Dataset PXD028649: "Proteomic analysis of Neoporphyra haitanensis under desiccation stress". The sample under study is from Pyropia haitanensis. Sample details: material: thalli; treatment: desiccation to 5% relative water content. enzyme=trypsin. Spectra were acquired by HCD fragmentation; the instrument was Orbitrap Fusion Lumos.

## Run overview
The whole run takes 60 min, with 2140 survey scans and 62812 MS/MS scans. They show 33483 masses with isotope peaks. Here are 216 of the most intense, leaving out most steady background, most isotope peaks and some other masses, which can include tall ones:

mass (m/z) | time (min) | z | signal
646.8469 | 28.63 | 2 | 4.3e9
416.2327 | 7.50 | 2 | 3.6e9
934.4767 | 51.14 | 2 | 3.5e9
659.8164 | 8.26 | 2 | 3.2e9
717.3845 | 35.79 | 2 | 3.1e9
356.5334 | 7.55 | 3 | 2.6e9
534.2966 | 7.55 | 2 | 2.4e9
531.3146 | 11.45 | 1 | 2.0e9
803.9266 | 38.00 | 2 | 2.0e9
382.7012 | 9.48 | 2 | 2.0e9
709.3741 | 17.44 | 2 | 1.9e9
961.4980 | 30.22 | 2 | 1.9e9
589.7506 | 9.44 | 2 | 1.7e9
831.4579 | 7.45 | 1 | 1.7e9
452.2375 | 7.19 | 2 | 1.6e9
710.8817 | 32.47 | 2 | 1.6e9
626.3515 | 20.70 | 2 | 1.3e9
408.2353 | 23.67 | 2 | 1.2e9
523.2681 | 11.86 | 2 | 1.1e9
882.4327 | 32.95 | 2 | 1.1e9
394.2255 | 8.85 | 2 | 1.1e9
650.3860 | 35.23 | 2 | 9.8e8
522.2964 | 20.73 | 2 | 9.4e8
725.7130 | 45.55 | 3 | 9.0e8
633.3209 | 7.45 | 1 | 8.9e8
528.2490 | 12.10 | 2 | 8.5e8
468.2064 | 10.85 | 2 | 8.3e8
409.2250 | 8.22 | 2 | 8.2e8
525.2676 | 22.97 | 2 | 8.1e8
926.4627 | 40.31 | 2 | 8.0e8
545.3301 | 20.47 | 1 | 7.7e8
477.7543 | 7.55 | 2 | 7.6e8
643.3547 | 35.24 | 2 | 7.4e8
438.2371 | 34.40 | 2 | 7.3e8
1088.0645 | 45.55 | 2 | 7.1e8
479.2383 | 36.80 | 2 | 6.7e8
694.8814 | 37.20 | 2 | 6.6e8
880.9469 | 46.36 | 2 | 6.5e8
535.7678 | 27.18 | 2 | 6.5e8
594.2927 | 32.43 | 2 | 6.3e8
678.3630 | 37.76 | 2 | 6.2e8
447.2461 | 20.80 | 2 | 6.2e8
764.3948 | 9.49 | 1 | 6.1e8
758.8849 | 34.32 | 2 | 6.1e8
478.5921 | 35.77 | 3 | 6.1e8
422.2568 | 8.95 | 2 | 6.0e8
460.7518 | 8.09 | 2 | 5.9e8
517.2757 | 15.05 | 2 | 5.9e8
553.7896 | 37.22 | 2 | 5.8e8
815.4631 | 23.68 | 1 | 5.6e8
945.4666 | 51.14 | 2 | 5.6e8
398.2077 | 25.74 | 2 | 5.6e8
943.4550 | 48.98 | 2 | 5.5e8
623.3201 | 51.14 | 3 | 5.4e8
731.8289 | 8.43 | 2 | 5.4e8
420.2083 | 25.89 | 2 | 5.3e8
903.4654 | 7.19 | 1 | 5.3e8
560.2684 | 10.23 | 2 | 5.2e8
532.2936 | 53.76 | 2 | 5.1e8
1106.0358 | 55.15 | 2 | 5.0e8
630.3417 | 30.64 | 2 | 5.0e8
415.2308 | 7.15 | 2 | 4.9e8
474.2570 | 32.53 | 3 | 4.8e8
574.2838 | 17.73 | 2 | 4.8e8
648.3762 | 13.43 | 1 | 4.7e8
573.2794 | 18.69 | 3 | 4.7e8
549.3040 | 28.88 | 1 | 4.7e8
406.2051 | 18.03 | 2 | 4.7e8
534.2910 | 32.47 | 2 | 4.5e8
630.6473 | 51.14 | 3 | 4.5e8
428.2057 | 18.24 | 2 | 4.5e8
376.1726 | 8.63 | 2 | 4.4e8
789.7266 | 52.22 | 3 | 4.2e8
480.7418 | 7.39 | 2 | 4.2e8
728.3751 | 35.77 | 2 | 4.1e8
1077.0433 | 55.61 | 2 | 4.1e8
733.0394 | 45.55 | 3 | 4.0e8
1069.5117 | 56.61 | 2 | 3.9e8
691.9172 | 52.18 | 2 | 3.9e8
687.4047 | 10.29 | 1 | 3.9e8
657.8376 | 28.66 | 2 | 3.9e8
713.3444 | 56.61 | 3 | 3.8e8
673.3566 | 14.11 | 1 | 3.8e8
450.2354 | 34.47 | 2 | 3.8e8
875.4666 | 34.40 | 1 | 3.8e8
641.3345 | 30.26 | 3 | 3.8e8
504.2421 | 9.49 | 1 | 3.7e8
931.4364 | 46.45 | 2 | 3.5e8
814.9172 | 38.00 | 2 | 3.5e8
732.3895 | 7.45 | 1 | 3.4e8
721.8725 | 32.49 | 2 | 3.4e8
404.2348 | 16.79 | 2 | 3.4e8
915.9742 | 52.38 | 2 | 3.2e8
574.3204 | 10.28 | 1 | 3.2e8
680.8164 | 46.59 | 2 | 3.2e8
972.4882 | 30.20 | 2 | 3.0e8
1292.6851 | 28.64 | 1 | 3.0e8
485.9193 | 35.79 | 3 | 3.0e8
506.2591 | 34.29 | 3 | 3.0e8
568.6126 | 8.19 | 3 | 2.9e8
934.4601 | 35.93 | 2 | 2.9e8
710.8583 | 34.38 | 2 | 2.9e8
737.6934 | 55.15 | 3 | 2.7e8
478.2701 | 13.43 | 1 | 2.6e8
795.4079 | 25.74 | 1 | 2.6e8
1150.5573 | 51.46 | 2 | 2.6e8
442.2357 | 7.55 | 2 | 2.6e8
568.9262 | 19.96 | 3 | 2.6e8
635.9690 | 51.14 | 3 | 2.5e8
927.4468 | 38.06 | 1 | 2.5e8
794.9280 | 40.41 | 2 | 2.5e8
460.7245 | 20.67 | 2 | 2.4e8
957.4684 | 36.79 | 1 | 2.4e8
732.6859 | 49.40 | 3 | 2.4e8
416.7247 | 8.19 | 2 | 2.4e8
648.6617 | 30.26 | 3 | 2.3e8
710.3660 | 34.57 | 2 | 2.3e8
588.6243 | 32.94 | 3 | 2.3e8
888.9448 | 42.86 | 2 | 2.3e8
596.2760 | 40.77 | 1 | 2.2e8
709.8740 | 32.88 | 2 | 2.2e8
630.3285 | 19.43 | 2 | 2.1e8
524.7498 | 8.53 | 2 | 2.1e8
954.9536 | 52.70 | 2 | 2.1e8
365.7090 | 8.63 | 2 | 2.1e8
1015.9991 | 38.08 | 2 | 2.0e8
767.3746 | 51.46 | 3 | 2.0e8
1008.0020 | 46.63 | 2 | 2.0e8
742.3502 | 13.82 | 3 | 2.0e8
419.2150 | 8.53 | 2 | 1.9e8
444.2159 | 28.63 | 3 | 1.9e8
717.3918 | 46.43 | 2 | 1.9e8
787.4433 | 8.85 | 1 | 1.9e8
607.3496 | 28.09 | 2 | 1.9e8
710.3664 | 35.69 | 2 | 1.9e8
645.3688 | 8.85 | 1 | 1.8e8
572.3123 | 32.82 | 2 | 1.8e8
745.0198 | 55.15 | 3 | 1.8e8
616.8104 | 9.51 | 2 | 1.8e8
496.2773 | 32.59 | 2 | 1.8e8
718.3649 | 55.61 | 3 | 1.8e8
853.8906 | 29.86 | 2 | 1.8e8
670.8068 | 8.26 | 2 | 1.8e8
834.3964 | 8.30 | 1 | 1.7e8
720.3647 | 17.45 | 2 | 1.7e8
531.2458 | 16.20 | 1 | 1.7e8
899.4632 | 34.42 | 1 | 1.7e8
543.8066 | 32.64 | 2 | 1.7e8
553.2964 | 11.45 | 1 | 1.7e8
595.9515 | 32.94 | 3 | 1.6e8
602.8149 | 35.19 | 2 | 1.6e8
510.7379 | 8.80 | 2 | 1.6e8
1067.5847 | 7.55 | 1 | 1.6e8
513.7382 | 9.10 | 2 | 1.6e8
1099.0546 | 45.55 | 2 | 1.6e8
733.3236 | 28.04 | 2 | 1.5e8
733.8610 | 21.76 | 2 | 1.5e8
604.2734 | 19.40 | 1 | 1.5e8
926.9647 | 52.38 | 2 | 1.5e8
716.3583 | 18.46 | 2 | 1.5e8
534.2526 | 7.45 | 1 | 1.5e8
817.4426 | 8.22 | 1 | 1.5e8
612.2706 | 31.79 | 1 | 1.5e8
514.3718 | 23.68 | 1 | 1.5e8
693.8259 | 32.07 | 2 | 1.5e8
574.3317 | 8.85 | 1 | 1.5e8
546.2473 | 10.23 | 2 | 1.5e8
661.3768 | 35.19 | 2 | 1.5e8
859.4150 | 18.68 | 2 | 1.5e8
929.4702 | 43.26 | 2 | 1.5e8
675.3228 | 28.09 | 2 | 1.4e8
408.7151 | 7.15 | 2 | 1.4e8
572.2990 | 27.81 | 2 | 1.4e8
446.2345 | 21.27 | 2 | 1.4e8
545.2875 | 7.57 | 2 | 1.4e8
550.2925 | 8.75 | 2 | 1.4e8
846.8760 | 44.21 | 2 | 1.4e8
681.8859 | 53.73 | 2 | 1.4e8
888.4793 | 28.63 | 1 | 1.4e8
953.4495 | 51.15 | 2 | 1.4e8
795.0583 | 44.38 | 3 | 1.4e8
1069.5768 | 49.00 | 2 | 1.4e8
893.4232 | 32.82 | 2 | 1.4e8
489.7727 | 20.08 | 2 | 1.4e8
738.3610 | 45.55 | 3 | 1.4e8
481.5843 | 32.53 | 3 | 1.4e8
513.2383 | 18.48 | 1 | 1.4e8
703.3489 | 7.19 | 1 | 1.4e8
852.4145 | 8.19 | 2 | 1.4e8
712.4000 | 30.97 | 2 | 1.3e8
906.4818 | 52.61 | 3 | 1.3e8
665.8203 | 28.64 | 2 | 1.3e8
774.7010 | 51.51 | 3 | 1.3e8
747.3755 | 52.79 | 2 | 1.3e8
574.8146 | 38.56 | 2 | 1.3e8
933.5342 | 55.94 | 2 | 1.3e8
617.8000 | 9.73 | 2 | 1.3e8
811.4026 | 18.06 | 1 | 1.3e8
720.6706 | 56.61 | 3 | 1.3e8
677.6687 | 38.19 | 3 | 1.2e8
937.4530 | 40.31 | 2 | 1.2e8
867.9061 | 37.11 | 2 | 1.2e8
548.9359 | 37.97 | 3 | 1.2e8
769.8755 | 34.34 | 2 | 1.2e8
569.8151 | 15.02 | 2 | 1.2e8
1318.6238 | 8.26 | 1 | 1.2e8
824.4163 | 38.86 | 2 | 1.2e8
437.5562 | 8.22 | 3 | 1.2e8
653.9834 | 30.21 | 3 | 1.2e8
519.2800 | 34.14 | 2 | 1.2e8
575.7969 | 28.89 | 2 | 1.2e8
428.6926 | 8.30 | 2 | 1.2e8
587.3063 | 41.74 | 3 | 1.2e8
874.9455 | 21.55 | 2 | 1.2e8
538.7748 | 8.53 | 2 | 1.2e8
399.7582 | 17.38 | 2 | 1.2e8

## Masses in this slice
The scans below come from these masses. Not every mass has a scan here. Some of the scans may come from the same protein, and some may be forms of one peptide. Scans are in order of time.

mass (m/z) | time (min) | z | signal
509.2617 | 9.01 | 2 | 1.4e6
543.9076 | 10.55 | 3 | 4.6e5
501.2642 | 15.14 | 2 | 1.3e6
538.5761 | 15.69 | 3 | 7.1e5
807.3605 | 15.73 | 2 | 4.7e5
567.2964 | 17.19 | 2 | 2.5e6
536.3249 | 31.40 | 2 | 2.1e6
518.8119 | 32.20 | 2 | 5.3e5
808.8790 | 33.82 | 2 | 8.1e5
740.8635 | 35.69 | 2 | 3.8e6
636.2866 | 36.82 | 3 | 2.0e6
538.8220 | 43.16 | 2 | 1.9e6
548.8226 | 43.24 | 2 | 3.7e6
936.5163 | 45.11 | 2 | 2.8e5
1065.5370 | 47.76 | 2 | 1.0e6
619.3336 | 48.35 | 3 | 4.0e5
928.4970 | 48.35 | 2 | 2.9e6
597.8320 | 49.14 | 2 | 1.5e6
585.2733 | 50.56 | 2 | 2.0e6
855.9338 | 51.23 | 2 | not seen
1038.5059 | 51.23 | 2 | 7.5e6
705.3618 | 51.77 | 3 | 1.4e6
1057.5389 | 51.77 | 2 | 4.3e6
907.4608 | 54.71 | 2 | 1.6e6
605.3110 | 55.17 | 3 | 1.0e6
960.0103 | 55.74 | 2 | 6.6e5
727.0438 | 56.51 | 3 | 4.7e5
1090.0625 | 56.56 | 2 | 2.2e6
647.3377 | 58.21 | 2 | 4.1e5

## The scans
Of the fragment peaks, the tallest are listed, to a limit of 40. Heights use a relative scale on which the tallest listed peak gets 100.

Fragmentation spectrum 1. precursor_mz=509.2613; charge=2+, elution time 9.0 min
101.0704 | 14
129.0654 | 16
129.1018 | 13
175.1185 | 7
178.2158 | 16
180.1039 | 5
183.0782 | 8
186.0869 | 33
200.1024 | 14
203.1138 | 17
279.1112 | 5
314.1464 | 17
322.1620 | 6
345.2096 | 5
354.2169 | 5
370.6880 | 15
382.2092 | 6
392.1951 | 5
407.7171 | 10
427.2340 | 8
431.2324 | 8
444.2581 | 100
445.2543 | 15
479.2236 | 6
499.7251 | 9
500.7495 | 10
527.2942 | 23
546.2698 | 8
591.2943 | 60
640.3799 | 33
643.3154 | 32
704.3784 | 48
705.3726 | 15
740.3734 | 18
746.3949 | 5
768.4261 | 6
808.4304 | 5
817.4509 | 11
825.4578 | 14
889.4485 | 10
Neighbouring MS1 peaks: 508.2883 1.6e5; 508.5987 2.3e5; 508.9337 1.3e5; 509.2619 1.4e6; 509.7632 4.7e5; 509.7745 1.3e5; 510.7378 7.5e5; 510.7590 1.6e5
Suggested sequence: GAGQIM[Oxidation]PTAR (secure)
From: Uncharacterized protein (I4F81_010933, A0ACC3CFA3, Pyropia yezoensis)
Labelled peaks: 444.2581 is y4 | 591.2943 is y5 | 704.3784 is y6 | 640.3799 is y6-CH4SO | 186.0869 is b3 | 527.2942 is y5-CH4SO | 314.1464 is b4 | 129.0654 is b2 | 101.0704 is a2 | 825.4578 is y8-CH4SO | 889.4485 is y8 | 407.7171 is y7-H2O(2+) | 500.7495 is p-NH3(2+) | 427.2340 is b5 | 175.1185 is y1

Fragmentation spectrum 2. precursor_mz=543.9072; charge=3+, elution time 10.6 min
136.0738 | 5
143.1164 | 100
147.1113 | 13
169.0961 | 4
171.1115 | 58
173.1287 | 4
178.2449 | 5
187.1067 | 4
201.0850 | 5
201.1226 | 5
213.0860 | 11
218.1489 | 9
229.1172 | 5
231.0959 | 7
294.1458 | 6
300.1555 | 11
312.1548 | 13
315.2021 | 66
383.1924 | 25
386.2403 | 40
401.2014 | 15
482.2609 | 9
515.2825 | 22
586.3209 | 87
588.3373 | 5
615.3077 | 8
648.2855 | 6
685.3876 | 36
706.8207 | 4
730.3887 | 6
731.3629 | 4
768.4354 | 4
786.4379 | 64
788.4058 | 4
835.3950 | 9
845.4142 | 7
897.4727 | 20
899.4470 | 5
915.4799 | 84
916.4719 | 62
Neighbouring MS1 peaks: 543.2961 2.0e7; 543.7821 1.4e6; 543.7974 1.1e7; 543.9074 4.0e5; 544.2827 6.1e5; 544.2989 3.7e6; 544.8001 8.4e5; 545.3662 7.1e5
Suggested sequence: TLRDEYGM[Oxidation]DEDAAK (probable)
From: Uncharacterized protein (I4F81_010933, A0ACC3CFA3, Pyropia yezoensis)
Labelled peaks: 147.1113 is y1 | 218.1489 is y2 | 835.3950 is b7 | 615.3077 is b5 | 648.2855 is y6 | 201.1226 is y2-NH3 | 136.0738 is imm. Y

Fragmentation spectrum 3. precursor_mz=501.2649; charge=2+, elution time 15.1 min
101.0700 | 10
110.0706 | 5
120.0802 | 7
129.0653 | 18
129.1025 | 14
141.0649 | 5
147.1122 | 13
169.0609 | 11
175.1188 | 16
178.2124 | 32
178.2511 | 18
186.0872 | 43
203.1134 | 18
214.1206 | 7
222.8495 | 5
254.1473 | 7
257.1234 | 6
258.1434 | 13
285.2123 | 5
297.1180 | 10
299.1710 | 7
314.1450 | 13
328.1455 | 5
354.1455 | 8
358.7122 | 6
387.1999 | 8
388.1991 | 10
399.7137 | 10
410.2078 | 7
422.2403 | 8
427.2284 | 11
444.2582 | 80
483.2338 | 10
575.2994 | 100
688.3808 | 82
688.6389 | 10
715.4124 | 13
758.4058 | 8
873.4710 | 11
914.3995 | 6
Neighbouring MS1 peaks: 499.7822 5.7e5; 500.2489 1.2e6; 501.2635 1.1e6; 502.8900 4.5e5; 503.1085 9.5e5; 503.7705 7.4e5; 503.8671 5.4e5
Compared with scan 1, this peptide measures about 15.99 Da lighter. Recurring here: scan 1's b2, b3, b4, b5, y1 and y4. Shifted by that mass: scan 1's y5 to 575.2994, y6 to 688.3808, y8 to 873.4710.
Suggested sequence: GAGQIMPTAR (secure)
From: Uncharacterized protein (I4F81_010933, A0ACC3CFA3, Pyropia yezoensis)
Labelled peaks: 575.2994 is y5 | 688.3808 is y6 | 444.2582 is y4 | 186.0872 is b3 | 129.0653 is b2 | 175.1188 is y1 | 314.1450 is b4 | 427.2284 is b5 | 873.4710 is y8 | 101.0700 is a2 | 399.7137 is y7-H2O(2+) | 297.1180 is b4-NH3 | 299.1710 is GQI internal | 410.2078 is b5-NH3 | 257.1234 is AGQ internal

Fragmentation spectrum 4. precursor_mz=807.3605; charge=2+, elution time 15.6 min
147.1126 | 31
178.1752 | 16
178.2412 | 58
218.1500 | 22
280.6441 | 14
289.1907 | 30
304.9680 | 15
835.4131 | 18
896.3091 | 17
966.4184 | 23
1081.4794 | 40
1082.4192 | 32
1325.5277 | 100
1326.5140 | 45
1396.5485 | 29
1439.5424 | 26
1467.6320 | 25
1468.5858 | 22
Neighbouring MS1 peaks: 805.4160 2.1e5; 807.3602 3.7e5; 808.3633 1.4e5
Suggested sequence: TLRDEYGMDEDAAK (probable)
From: Uncharacterized protein (I4F81_010933, A0ACC3CFA3, Pyropia yezoensis)
Labelled peaks: 1325.5277 is b11 | 1081.4794 is b9 | 147.1126 is y1 | 289.1907 is y3 | 1396.5485 is b12 | 1467.6320 is b13 | 966.4184 is b8 | 218.1500 is y2

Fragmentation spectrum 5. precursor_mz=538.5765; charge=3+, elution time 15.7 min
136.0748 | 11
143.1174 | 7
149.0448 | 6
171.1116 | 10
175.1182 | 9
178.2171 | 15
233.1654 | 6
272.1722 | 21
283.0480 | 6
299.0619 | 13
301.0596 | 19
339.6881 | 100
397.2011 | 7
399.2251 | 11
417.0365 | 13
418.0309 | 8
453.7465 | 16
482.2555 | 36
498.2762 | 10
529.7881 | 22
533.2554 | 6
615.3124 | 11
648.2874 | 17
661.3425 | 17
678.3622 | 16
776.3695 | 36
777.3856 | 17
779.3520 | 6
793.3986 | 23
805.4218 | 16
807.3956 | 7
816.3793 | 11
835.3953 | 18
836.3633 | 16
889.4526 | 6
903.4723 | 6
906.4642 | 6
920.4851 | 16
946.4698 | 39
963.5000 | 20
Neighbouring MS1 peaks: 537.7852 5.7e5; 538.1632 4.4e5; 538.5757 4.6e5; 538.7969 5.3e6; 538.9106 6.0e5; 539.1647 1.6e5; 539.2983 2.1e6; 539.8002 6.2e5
Compared with scan 2, this peptide measures about 15.99 Da lighter. Shared peaks include scan 2's b5, b7 and y6.
Suggested sequence: TLRDEYGMDEDAAK (probable)
From: Uncharacterized protein (I4F81_010933, A0ACC3CFA3, Pyropia yezoensis)
Labelled peaks: 835.3953 is b7 | 648.2874 is y6 | 136.0748 is imm. Y | 615.3124 is b5 | 807.3956 is a7 | 533.2554 is y5

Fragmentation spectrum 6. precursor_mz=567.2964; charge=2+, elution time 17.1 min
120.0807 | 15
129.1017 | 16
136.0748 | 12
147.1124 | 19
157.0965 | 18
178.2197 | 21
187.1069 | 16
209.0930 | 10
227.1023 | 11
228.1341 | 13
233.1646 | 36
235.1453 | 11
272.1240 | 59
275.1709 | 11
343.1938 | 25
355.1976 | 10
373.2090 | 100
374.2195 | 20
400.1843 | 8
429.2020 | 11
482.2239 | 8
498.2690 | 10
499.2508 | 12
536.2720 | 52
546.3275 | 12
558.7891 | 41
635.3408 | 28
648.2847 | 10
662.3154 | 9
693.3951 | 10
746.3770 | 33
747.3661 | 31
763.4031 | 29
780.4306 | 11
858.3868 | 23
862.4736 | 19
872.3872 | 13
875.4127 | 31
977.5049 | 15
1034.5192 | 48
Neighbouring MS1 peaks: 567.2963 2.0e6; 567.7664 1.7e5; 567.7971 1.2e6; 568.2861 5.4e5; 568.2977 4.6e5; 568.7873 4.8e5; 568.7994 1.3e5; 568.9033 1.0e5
Suggested sequence: VGDVQVYPEK (secure)
From: Uncharacterized protein (I4F81_010933, A0ACC3CFA3, Pyropia yezoensis)
Labelled peaks: 373.2090 is y3 | 272.1240 is b3 | 536.2720 is y4 | 1034.5192 is y9 | 558.7891 is p-NH3(2+) | 746.3770 is y6-NH3 | 763.4031 is y6 | 635.3408 is y5 | 862.4736 is y7 | 147.1124 is y1 | 157.0965 is b2 | 129.1017 is a2 | 977.5049 is y8 | 228.1341 is VQ internal | 136.0748 is imm. Y | 499.2508 is b5 | 227.1023 is PE internal | 209.0930 is PE-H2O internal | 355.1976 is y3-H2O | 400.1843 is GDVQ internal | 482.2239 is b5-NH3

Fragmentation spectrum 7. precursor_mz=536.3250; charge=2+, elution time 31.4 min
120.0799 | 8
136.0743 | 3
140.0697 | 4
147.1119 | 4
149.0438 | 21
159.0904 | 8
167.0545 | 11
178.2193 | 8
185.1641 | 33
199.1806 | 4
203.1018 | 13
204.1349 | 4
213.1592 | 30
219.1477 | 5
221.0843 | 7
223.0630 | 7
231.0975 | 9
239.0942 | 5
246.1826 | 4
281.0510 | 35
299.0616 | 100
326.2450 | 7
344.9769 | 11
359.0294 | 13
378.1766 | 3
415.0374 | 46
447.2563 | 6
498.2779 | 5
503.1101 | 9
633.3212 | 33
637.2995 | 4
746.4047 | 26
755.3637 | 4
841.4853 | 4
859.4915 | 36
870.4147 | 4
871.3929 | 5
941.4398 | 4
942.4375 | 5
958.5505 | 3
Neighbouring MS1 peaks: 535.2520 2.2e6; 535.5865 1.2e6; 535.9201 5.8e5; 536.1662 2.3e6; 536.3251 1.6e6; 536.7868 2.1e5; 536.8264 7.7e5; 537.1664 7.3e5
Suggested sequence: IVILGESGVGK (secure)
From: Uncharacterized protein (I4F81_008233, A0ACC3C7D3, Pyropia yezoensis)
Labelled peaks: 859.4915 is y9 | 185.1641 is a2 | 633.3212 is y7 | 213.1592 is b2 | 746.4047 is y8 | 326.2450 is b3 | 447.2563 is y5 | 204.1349 is y2 | 147.1119 is y1 | 841.4853 is y9-H2O | 958.5505 is y10

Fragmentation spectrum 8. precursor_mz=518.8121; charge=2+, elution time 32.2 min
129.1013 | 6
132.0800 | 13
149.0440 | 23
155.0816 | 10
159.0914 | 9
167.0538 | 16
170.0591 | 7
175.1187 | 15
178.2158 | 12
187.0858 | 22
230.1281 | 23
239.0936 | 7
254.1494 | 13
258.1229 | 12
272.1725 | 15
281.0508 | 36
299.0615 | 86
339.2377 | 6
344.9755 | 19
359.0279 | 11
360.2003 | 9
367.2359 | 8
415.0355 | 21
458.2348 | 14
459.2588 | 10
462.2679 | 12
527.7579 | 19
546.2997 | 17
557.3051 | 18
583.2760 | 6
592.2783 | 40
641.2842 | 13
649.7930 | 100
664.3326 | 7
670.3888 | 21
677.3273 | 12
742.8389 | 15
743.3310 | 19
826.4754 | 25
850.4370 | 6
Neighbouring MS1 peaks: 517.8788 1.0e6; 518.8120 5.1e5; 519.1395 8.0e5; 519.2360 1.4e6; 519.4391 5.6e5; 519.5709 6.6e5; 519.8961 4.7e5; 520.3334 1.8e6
Suggested sequence: LPGVLVGEPR (secure)
From: Uncharacterized protein (I4F81_012427, A0ACC3CIG7, Pyropia yezoensis)
Labelled peaks: 826.4754 is y8 | 670.3888 is y6 | 557.3051 is y5 | 175.1187 is y1 | 272.1725 is y2 | 458.2348 is y4 | 462.2679 is y9(2+) | 367.2359 is b4 | 339.2377 is a4

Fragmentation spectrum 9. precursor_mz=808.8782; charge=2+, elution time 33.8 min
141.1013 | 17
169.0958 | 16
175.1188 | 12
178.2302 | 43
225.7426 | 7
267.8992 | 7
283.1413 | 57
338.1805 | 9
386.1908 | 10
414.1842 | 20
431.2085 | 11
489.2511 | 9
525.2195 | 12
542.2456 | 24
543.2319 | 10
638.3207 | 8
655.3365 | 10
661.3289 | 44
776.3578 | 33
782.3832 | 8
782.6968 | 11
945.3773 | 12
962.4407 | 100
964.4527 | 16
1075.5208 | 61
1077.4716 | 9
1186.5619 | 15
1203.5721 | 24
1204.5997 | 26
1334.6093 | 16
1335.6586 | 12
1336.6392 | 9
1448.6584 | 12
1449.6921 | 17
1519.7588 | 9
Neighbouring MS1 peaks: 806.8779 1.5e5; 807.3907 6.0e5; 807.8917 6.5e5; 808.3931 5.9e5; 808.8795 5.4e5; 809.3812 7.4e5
Suggested sequence: PANMQIWDTAGQER (secure)
From: Uncharacterized protein (I4F81_008233, A0ACC3C7D3, Pyropia yezoensis)
Labelled peaks: 962.4407 is y8 | 1075.5208 is y9 | 283.1413 is b3 | 661.3289 is y6 | 776.3578 is y7 | 542.2456 is b5 | 1203.5721 is y10 | 414.1842 is b4 | 141.1013 is a2 | 1334.6093 is y11 | 169.0958 is b2 | 1186.5619 is y10-NH3 | 525.2195 is b5-NH3 | 1448.6584 is y12 | 175.1188 is y1 | 489.2511 is y4

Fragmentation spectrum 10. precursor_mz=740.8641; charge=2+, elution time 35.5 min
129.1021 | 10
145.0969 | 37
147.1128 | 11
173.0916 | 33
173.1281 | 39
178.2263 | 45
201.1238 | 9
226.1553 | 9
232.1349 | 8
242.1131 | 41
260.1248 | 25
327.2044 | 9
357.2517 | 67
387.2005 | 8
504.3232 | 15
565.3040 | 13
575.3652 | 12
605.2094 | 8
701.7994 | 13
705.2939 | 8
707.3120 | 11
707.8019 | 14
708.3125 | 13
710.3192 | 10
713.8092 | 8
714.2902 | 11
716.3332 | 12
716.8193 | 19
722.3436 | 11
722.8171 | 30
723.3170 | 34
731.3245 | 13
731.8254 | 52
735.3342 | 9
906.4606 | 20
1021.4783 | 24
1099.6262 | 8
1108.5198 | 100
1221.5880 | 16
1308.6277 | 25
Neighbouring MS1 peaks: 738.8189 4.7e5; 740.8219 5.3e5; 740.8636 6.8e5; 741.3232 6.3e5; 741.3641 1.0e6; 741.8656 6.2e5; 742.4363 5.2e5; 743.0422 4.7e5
Suggested sequence: TASISDSEDAFPLK (secure)
From: Uncharacterized protein (I4F81_010933, A0ACC3CFA3, Pyropia yezoensis)
Labelled peaks: 1108.5198 is y10 | 357.2517 is y3 | 242.1131 is b3-H2O | 173.1281 is SI-CO internal | 145.0969 is a2 | 173.0916 is b2 | 260.1248 is b3 | 1308.6277 is y12 | 1021.4783 is y9 | 906.4606 is y8 | 1221.5880 is y11 | 504.3232 is y4 | 575.3652 is y5 | 147.1128 is y1 | 129.1021 is y1-H2O | 201.1238 is SI internal

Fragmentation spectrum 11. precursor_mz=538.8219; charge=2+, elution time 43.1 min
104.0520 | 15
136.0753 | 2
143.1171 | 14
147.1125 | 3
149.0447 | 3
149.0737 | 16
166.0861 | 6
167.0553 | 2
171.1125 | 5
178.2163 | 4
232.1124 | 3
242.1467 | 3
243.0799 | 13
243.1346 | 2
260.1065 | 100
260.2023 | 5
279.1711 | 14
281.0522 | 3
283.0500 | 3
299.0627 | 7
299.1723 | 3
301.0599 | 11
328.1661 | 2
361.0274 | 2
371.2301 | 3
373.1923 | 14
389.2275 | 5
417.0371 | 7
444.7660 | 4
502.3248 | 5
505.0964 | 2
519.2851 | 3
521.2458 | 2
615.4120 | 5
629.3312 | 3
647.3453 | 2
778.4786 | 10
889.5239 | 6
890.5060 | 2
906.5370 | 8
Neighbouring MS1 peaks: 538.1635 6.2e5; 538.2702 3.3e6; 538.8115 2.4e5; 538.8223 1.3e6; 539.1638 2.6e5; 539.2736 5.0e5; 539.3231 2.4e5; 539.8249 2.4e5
Suggested sequence: AVQYLLEIK (secure)
From: Uncharacterized protein (I4F81_010933, A0ACC3CFA3, Pyropia yezoensis)
Labelled peaks: 143.1171 is a2 | 778.4786 is y6 | 906.5370 is y7 | 615.4120 is y5 | 171.1125 is b2 | 502.3248 is y4 | 444.7660 is y7-H2O(2+) | 371.2301 is y3-H2O | 147.1125 is y1 | 299.1723 is b3 | 136.0753 is imm. Y

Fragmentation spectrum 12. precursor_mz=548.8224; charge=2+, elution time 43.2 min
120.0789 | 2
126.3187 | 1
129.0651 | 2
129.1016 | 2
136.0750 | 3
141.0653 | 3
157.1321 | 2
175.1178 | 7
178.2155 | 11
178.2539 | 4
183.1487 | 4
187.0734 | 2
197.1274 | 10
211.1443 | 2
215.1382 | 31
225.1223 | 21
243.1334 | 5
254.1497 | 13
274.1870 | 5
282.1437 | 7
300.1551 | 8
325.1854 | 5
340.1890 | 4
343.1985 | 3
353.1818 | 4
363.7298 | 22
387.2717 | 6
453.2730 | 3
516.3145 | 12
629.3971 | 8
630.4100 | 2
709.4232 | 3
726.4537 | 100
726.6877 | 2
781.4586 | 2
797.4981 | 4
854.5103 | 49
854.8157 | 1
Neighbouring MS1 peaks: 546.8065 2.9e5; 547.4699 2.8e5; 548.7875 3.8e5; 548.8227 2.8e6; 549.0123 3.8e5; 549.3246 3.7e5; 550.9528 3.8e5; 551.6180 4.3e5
Suggested sequence: ELGAPLELVR (secure)
From: Uncharacterized protein (I4F81_008778, A0ACC3C852, Pyropia yezoensis)
Labelled peaks: 726.4537 is y6 | 854.5103 is y8 | 215.1382 is a2 | 363.7298 is y6(2+) | 225.1223 is b2-H2O | 516.3145 is y4 | 629.3971 is y5 | 300.1551 is b3 | 282.1437 is b3-H2O | 175.1178 is y1 | 387.2717 is y3 | 243.1334 is b2 | 274.1870 is y2 | 340.1890 is PLE internal | 797.4981 is y7 | 183.1487 is PL-CO internal | 353.1818 is b4-H2O | 709.4232 is y6-NH3 | 453.2730 is PLEL internal | 211.1443 is PL internal | 129.0651 is GA internal

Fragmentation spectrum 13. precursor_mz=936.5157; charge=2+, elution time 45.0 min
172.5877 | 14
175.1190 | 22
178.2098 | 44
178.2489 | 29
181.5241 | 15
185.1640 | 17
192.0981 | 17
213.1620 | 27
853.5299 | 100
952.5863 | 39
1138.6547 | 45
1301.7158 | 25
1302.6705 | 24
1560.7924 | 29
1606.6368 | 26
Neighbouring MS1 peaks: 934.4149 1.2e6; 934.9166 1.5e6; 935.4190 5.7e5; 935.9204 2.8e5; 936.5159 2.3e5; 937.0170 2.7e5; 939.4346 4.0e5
Suggested sequence: VIVDGSYADVPAGAAVVIR (probable)
From: Uncharacterized protein (I4F81_007774, A0ACC3C551, Pyropia yezoensis)
Labelled peaks: 853.5299 is y9 | 1138.6547 is y12 | 952.5863 is y10 | 1560.7924 is y16 | 213.1620 is b2 | 1301.7158 is y13 | 175.1190 is y1 | 185.1640 is a2

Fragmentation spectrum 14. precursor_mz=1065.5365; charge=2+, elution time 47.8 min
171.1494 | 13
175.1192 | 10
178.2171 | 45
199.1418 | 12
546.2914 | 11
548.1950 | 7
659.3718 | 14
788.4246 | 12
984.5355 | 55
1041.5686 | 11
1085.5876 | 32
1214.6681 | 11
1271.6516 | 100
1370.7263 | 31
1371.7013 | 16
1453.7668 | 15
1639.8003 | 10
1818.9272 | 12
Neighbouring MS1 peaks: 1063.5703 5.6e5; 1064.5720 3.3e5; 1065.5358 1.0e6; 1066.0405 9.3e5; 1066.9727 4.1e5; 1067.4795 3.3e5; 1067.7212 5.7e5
Suggested sequence: not identified

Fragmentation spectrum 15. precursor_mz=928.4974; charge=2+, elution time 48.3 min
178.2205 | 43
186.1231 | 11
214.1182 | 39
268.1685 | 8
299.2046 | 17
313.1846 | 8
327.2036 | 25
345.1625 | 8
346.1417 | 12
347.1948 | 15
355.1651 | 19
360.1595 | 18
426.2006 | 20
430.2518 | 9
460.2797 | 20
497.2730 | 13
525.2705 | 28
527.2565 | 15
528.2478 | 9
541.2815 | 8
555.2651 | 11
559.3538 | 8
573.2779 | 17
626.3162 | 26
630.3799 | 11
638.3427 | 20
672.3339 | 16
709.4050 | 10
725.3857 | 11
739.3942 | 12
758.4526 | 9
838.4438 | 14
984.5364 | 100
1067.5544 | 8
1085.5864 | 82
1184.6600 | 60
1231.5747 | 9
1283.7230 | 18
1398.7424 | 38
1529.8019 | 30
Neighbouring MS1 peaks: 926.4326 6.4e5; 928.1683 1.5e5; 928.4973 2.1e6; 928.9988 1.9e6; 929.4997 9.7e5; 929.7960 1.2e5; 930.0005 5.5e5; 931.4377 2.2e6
Suggested sequence: GGVIMDVVTPEQAVIAEK (secure)
From: Uncharacterized protein (I4F81_008778, A0ACC3C852, Pyropia yezoensis)
Labelled peaks: 984.5364 is y9 | 1085.5864 is y10 | 1184.6600 is y11 | 214.1182 is b3 | 1398.7424 is y13 | 1529.8019 is y14 | 525.2705 is PEQAV internal | 327.2036 is b4 | 460.2797 is y4 | 426.2006 is PEQA internal | 355.1651 is PEQ internal | 360.1595 is IMD internal | 1283.7230 is y12 | 573.2779 is b6 | 672.3339 is b7 | 347.1948 is y3 | 346.1417 is MDV internal | 555.2651 is b6-H2O | 630.3799 is y6 | 186.1231 is a3 | 758.4526 is y7 | 559.3538 is y5 | 1067.5544 is y10-H2O

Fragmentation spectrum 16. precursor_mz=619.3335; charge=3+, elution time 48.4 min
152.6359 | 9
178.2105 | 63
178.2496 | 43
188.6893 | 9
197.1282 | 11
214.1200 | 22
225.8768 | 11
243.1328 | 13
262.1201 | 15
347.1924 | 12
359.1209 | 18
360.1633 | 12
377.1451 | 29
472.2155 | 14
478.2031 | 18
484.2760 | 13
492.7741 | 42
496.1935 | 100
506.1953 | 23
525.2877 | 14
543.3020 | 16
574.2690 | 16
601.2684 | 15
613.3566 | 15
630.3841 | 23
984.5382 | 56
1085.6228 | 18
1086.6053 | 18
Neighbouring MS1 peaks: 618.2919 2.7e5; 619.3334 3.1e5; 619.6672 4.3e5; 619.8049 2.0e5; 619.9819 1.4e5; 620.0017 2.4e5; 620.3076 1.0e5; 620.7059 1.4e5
Same neutral mass as scan 15, at another charge and at about the same time. Recurring here: scan 15's b3, y3, y6 and y9.
Suggested sequence: GGVIMDVVTPEQAVIAEK (probable)
From: Uncharacterized protein (I4F81_008778, A0ACC3C852, Pyropia yezoensis)
Labelled peaks: 984.5382 is y9 | 492.7741 is y9(2+) | 630.3841 is y6 | 214.1200 is b3 | 543.3020 is y10(2+) | 613.3566 is y6-NH3 | 347.1924 is y3 | 360.1633 is IMD internal

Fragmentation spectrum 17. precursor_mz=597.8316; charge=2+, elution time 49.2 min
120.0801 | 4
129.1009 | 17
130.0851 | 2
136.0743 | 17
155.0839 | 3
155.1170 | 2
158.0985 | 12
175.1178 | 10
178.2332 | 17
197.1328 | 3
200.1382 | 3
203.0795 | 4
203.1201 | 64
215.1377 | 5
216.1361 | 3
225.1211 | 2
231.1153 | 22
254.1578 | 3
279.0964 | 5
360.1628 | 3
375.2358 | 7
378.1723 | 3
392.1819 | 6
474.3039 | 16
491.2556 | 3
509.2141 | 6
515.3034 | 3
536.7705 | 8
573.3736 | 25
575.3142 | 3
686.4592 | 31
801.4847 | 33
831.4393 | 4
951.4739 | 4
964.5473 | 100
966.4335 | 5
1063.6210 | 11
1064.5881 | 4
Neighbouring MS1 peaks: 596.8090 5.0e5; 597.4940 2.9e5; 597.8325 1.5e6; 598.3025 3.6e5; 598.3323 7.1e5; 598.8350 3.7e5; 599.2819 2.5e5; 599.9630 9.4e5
Suggested sequence: MVYDLVVSIR (secure)
From: Uncharacterized protein (I4F81_010933, A0ACC3CFA3, Pyropia yezoensis)
Labelled peaks: 964.5473 is y8 | 203.1201 is a2 | 801.4847 is y7 | 686.4592 is y6 | 573.3736 is y5 | 231.1153 is b2 | 136.0743 is imm. Y | 474.3039 is y4 | 1063.6210 is y9 | 175.1178 is y1 | 375.2358 is y3 | 392.1819 is YDL internal | 509.2141 is b4 | 279.0964 is YD internal

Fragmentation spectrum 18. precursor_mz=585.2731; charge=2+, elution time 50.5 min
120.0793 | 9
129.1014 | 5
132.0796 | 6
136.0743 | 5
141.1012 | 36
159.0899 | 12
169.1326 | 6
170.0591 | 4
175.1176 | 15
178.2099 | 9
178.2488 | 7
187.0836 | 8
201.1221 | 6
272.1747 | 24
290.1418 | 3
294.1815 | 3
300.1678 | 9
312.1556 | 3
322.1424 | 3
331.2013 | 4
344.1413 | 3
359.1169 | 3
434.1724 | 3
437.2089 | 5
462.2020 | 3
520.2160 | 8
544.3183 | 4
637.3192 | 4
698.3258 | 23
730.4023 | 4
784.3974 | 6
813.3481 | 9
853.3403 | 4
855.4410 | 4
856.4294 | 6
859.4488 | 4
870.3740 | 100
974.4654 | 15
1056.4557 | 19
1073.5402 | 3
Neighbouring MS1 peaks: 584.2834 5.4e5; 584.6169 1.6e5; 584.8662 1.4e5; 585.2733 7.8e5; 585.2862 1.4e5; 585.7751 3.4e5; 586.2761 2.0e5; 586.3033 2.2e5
Suggested sequence: LWGDNFFDR (secure)
From: Uncharacterized protein (I4F81_010933, A0ACC3CFA3, Pyropia yezoensis)
Labelled peaks: 870.3740 is y7 | 272.1747 is a2 | 698.3258 is y5 | 1056.4557 is y8 | 175.1176 is y1 | 159.0899 is imm. W | 813.3481 is y6 | 120.0793 is imm. F | 300.1678 is b2 | 520.2160 is y8-NH3(2+) | 437.2089 is y3 | 853.3403 is y7-NH3 | 290.1418 is y2

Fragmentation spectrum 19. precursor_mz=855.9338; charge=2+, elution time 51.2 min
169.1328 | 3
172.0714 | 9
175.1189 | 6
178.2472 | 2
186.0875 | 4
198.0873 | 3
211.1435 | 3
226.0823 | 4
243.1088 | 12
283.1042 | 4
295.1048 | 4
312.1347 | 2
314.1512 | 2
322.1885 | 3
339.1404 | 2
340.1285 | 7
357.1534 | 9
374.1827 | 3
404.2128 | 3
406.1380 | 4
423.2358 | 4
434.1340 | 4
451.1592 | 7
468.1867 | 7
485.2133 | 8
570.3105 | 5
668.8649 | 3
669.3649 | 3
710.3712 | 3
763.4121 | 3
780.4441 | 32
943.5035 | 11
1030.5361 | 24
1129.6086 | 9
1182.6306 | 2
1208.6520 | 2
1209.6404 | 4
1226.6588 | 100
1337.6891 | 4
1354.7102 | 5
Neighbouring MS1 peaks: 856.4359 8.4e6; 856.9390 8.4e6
Suggested sequence: GNANQPVSYPIFTFR (secure)
From: Cytochrome b559 subunit beta (psbF, Q1XD97, Pyropia yezoensis)
Labelled peaks: 1226.6588 is y10 | 780.4441 is y6 | 1030.5361 is y8 | 243.1088 is b3 | 943.5035 is y7 | 172.0714 is b2 | 1129.6086 is y9 | 357.1534 is b4 | 485.2133 is b5 | 468.1867 is b5-NH3 | 340.1285 is b4-NH3 | 175.1189 is y1 | 1354.7102 is y11 | 570.3105 is y4 | 1337.6891 is y11-NH3 | 186.0875 is NA internal | 1209.6404 is y10-NH3 | 226.0823 is b3-NH3 | 423.2358 is y3 | 322.1885 is y2 | 763.4121 is y6-NH3 | 669.3649 is y11-H2O(2+) M+1 | 668.8649 is y11-H2O(2+) | 211.1435 is PI internal | 339.1404 is b4-H2O | 1208.6520 is y10-H2O

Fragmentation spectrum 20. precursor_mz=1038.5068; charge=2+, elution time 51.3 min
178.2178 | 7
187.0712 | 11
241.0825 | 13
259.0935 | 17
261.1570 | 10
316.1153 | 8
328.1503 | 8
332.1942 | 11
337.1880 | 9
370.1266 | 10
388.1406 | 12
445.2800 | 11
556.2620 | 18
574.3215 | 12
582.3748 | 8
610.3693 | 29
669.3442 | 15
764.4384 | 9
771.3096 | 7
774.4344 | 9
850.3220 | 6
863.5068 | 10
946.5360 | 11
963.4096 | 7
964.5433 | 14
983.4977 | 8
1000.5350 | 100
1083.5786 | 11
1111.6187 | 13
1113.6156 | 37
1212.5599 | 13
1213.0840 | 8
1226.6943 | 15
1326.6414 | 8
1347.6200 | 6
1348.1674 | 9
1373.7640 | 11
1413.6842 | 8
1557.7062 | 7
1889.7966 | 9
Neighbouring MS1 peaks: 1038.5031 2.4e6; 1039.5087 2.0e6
Suggested sequence: GEEEEEFLLPETVEINAK (secure)
From: Uncharacterized protein (I4F81_008233, A0ACC3C7D3, Pyropia yezoensis)
Labelled peaks: 1000.5350 is y9 | 1113.6156 is y10 | 556.2620 is PETVE internal | 259.0935 is EE internal | 669.3442 is PETVEI internal | 1226.6943 is y11 | 241.0825 is EE-H2O internal | 574.3215 is y5 | 445.2800 is y4 | 332.1942 is y3 | 187.0712 is b2 | 1373.7640 is y12 | 774.4344 is y7 | 316.1153 is b3 | 983.4977 is y9-NH3 | 328.1503 is PET internal | 963.4096 is b8 | 850.3220 is b7

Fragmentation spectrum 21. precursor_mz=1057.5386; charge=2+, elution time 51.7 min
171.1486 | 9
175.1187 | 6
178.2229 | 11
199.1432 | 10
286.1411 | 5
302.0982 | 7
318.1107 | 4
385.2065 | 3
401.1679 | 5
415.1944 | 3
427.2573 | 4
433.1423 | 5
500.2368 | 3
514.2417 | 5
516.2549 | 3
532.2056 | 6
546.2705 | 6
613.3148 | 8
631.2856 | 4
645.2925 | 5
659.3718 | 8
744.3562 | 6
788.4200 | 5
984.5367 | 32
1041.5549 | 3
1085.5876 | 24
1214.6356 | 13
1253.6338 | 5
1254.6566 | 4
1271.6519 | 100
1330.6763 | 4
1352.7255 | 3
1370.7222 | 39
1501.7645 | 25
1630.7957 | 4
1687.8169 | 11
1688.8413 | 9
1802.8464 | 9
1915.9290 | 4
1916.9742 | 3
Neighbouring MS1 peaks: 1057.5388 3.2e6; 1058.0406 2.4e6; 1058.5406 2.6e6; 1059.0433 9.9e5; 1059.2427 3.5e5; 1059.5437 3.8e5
Suggested sequence: no reliable match

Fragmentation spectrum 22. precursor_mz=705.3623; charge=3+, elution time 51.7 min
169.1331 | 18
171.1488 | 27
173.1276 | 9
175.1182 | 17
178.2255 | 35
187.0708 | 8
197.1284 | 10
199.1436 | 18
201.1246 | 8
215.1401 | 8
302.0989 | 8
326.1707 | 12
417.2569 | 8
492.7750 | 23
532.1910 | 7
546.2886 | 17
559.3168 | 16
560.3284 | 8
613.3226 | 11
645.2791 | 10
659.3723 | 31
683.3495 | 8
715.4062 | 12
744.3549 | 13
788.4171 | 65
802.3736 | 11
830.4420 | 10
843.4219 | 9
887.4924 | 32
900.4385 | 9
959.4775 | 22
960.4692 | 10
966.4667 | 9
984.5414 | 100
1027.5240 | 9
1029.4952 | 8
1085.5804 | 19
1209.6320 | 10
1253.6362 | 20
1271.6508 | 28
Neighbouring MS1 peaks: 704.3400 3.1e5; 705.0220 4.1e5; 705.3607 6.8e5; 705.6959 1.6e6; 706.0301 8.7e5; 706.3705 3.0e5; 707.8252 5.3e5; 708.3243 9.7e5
Suggested sequence: no confident match

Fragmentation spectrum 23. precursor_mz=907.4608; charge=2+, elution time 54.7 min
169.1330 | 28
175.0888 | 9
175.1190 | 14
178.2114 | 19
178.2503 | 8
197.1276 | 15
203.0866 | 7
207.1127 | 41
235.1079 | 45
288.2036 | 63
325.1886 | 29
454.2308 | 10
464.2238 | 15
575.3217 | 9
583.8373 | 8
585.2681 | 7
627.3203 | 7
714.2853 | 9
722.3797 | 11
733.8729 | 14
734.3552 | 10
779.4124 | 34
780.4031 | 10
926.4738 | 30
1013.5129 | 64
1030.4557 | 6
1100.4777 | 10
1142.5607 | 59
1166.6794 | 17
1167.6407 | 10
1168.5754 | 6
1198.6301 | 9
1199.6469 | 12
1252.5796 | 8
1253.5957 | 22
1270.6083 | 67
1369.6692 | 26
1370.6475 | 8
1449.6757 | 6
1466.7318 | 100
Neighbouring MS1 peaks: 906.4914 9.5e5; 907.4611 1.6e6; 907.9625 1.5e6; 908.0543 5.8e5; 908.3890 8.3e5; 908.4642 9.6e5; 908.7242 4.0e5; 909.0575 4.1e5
Suggested sequence: AYLPVQESFGFTADLR (secure)
From: Uncharacterized protein (I4F81_010933, A0ACC3CFA3, Pyropia yezoensis)
Labelled peaks: 1466.7318 is y13 | 1270.6083 is y11 | 1013.5129 is y9 | 288.2036 is y2 | 1142.5607 is y10 | 235.1079 is b2 | 207.1127 is a2 | 779.4124 is y7 | 926.4738 is y8 | 325.1886 is PVQ internal | 169.1330 is PV-CO internal | 1369.6692 is y12 | 1253.5957 is y11-NH3 | 197.1276 is PV internal | 733.8729 is y13(2+) | 175.1190 is y1 | 722.3797 is y6 | 454.2308 is PVQE internal | 575.3217 is y5 | 1252.5796 is y11-H2O | 1449.6757 is y13-NH3

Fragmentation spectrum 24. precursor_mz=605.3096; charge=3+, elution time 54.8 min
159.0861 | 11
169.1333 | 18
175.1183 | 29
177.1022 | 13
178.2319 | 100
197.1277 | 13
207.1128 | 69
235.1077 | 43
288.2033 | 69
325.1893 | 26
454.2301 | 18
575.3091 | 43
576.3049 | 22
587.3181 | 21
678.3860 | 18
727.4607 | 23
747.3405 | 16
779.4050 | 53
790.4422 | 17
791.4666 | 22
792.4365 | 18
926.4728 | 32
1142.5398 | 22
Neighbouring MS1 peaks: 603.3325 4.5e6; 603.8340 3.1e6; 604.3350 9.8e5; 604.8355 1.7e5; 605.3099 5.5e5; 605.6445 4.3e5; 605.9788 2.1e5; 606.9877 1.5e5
The same neutral mass as scan 23, in a different charge state and at about the same time. Shared peaks include that scan's b2, y1, y2, y5, y7, y8 and y10.
Suggested sequence: AYLPVQESFGFTADLR (probable)
From: Uncharacterized protein (I4F81_010933, A0ACC3CFA3, Pyropia yezoensis)
Labelled peaks: 207.1128 is a2 | 288.2033 is y2 | 779.4050 is y7 | 575.3091 is y5 | 235.1077 is b2 | 926.4728 is y8 | 175.1183 is y1 | 325.1893 is PVQ internal | 1142.5398 is y10 | 454.2301 is PVQE internal | 169.1333 is PV-CO internal | 197.1277 is PV internal

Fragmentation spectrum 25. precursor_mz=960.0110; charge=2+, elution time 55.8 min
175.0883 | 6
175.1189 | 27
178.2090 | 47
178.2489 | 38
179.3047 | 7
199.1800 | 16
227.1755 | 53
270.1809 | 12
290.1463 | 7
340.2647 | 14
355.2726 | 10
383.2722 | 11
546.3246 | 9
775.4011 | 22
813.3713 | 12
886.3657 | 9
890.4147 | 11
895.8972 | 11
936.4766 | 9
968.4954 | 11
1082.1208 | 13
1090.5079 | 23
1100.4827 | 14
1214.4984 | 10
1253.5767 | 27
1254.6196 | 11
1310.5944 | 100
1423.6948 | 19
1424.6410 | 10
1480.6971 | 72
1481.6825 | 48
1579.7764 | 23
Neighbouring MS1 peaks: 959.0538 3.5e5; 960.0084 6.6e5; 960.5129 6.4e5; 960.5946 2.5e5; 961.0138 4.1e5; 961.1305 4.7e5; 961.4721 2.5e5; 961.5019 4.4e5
Suggested sequence: LLLVGIGYEADVVESADR (secure)
From: Uncharacterized protein (I4F81_001577, A0ACC3BN13, Pyropia yezoensis)
Labelled peaks: 1310.5944 is y12 | 1480.6971 is y14 | 227.1755 is b2 | 175.1189 is y1 | 1253.5767 is y11 | 1579.7764 is y15 | 1090.5079 is y10 | 775.4011 is y7 | 1423.6948 is y13 | 199.1800 is a2 | 340.2647 is b3 | 270.1809 is LVG internal | 890.4147 is y8 | 290.1463 is y2

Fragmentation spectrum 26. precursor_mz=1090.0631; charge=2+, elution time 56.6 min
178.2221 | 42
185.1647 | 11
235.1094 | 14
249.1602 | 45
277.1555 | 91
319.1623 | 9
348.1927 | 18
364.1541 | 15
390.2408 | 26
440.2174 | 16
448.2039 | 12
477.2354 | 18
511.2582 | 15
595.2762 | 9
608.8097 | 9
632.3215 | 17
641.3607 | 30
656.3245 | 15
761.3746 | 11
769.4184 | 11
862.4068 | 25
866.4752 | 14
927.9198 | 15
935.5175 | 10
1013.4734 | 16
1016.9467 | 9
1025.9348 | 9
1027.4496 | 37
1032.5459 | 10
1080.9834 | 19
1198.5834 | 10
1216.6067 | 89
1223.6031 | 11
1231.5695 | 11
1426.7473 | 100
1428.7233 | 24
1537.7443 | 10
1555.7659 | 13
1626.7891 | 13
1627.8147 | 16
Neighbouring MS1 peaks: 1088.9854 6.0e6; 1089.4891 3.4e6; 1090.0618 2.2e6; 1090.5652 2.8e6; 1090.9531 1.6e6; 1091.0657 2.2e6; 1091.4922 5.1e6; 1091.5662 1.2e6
Suggested sequence: IYLYAEPLPSGLTEAIEDGK (secure)
From: Uncharacterized protein (I4F81_010933, A0ACC3CFA3, Pyropia yezoensis)
Labelled peaks: 1426.7473 is y14 | 277.1555 is b2 | 1216.6067 is y12 | 249.1602 is a2 | 390.2408 is b3 | 862.4068 is y8 | 477.2354 is LYAE internal | 348.1927 is LYA internal | 632.3215 is y6 | 440.2174 is YLY internal | 364.1541 is YAE internal | 511.2582 is YLYA internal | 235.1094 is YA internal | 1555.7659 is y15 | 448.2039 is y4 | 761.3746 is y7 | 1198.5834 is y12-H2O | 319.1623 is y3 | 608.8097 is y12(2+)

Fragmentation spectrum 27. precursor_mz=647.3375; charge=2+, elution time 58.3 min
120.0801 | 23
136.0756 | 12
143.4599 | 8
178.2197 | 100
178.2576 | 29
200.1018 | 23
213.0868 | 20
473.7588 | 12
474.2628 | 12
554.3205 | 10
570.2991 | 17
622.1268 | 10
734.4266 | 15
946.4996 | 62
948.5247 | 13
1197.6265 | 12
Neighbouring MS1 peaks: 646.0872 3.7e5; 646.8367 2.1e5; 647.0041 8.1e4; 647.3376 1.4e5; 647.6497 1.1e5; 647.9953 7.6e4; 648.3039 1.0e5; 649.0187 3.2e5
Suggested sequence: GAAFPDFLDALR with an M+1 precursor (probable)
From: Uncharacterized protein (I4F81_012533, A0ACC3CJD4, Pyropia yezoensis)
Labelled peaks: 946.4996 is y8 | 120.0801 is imm. F | 200.1018 is b3 | 734.4266 is y6 | 474.2628 is y4 | 473.7588 is y8(2+)

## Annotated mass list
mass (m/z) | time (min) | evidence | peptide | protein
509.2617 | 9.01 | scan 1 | GAGQIM[Oxidation]PTAR | Uncharacterized protein (A0ACC3CFA3)
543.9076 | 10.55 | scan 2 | TLRDEYGM[Oxidation]DEDAAK | Uncharacterized protein (A0ACC3CFA3)
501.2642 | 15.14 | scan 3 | GAGQIMPTAR | Uncharacterized protein (A0ACC3CFA3)
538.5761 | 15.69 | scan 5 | TLRDEYGMDEDAAK | Uncharacterized protein (A0ACC3CFA3)
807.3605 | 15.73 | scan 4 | TLRDEYGMDEDAAK | Uncharacterized protein (A0ACC3CFA3)
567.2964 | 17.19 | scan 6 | VGDVQVYPEK | Uncharacterized protein (A0ACC3CFA3)
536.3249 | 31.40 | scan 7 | IVILGESGVGK | Uncharacterized protein (A0ACC3C7D3)
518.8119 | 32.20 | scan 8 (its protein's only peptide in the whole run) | LPGVLVGEPR | Uncharacterized protein (A0ACC3CIG7) (rests on one peptide)
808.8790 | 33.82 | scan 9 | PANMQIWDTAGQER | Uncharacterized protein (A0ACC3C7D3)
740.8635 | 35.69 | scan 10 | TASISDSEDAFPLK | Uncharacterized protein (A0ACC3CFA3)
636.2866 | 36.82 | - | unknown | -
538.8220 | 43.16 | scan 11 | AVQYLLEIK | Uncharacterized protein (A0ACC3CFA3)
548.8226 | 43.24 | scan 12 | ELGAPLELVR | Uncharacterized protein (A0ACC3C852)
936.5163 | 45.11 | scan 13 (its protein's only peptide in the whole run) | VIVDGSYADVPAGAAVVIR | Uncharacterized protein (A0ACC3C551) (rests on one peptide)
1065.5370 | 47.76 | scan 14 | unknown | -
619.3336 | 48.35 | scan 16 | GGVIMDVVTPEQAVIAEK | Uncharacterized protein (A0ACC3C852)
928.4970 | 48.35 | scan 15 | GGVIMDVVTPEQAVIAEK | Uncharacterized protein (A0ACC3C852)
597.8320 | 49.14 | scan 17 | MVYDLVVSIR | Uncharacterized protein (A0ACC3CFA3)
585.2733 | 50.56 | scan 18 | LWGDNFFDR | Uncharacterized protein (A0ACC3CFA3)
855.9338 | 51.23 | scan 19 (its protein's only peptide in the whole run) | GNANQPVSYPIFTFR | psbF (rests on one peptide)
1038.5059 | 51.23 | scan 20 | GEEEEEFLLPETVEINAK | Uncharacterized protein (A0ACC3C7D3)
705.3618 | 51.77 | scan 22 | unknown | -
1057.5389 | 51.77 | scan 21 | unknown | -
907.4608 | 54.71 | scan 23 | AYLPVQESFGFTADLR | Uncharacterized protein (A0ACC3CFA3)
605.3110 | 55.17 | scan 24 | AYLPVQESFGFTADLR | Uncharacterized protein (A0ACC3CFA3)
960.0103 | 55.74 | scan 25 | LLLVGIGYEADVVESADR | Uncharacterized protein (A0ACC3BN13)
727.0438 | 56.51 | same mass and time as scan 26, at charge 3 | IYLYAEPLPSGLTEAIEDGK | Uncharacterized protein (A0ACC3CFA3)
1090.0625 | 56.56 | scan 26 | IYLYAEPLPSGLTEAIEDGK | Uncharacterized protein (A0ACC3CFA3)
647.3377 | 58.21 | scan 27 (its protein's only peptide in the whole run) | GAAFPDFLDALR with an M+1 precursor | Uncharacterized protein (A0ACC3CJD4) (rests on one peptide)

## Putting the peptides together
- Scans 1, 2, 3, 4, 5, 6, 10, 11, 17, 18, 23, 24 and 26: 9 peptides of Uncharacterized protein (I4F81_010933, A0ACC3CFA3, Pyropia yezoensis). These scans cover residues 195-204, 242-250, 460-473, 585-604, 617-630, 650-658, 699-708, 768-783 and 813-822 of its 841 residues.
- Scans 7, 9 and 20: 3 peptides of Uncharacterized protein (I4F81_008233, A0ACC3C7D3, Pyropia yezoensis). These scans cover residues 10-20, 55-68 and 178-195 of its 203 residues.
- Scans 12, 15 and 16: 2 peptides of Uncharacterized protein (I4F81_008778, A0ACC3C852, Pyropia yezoensis). These scans cover residues 52-69 and 221-230 of its 329 residues.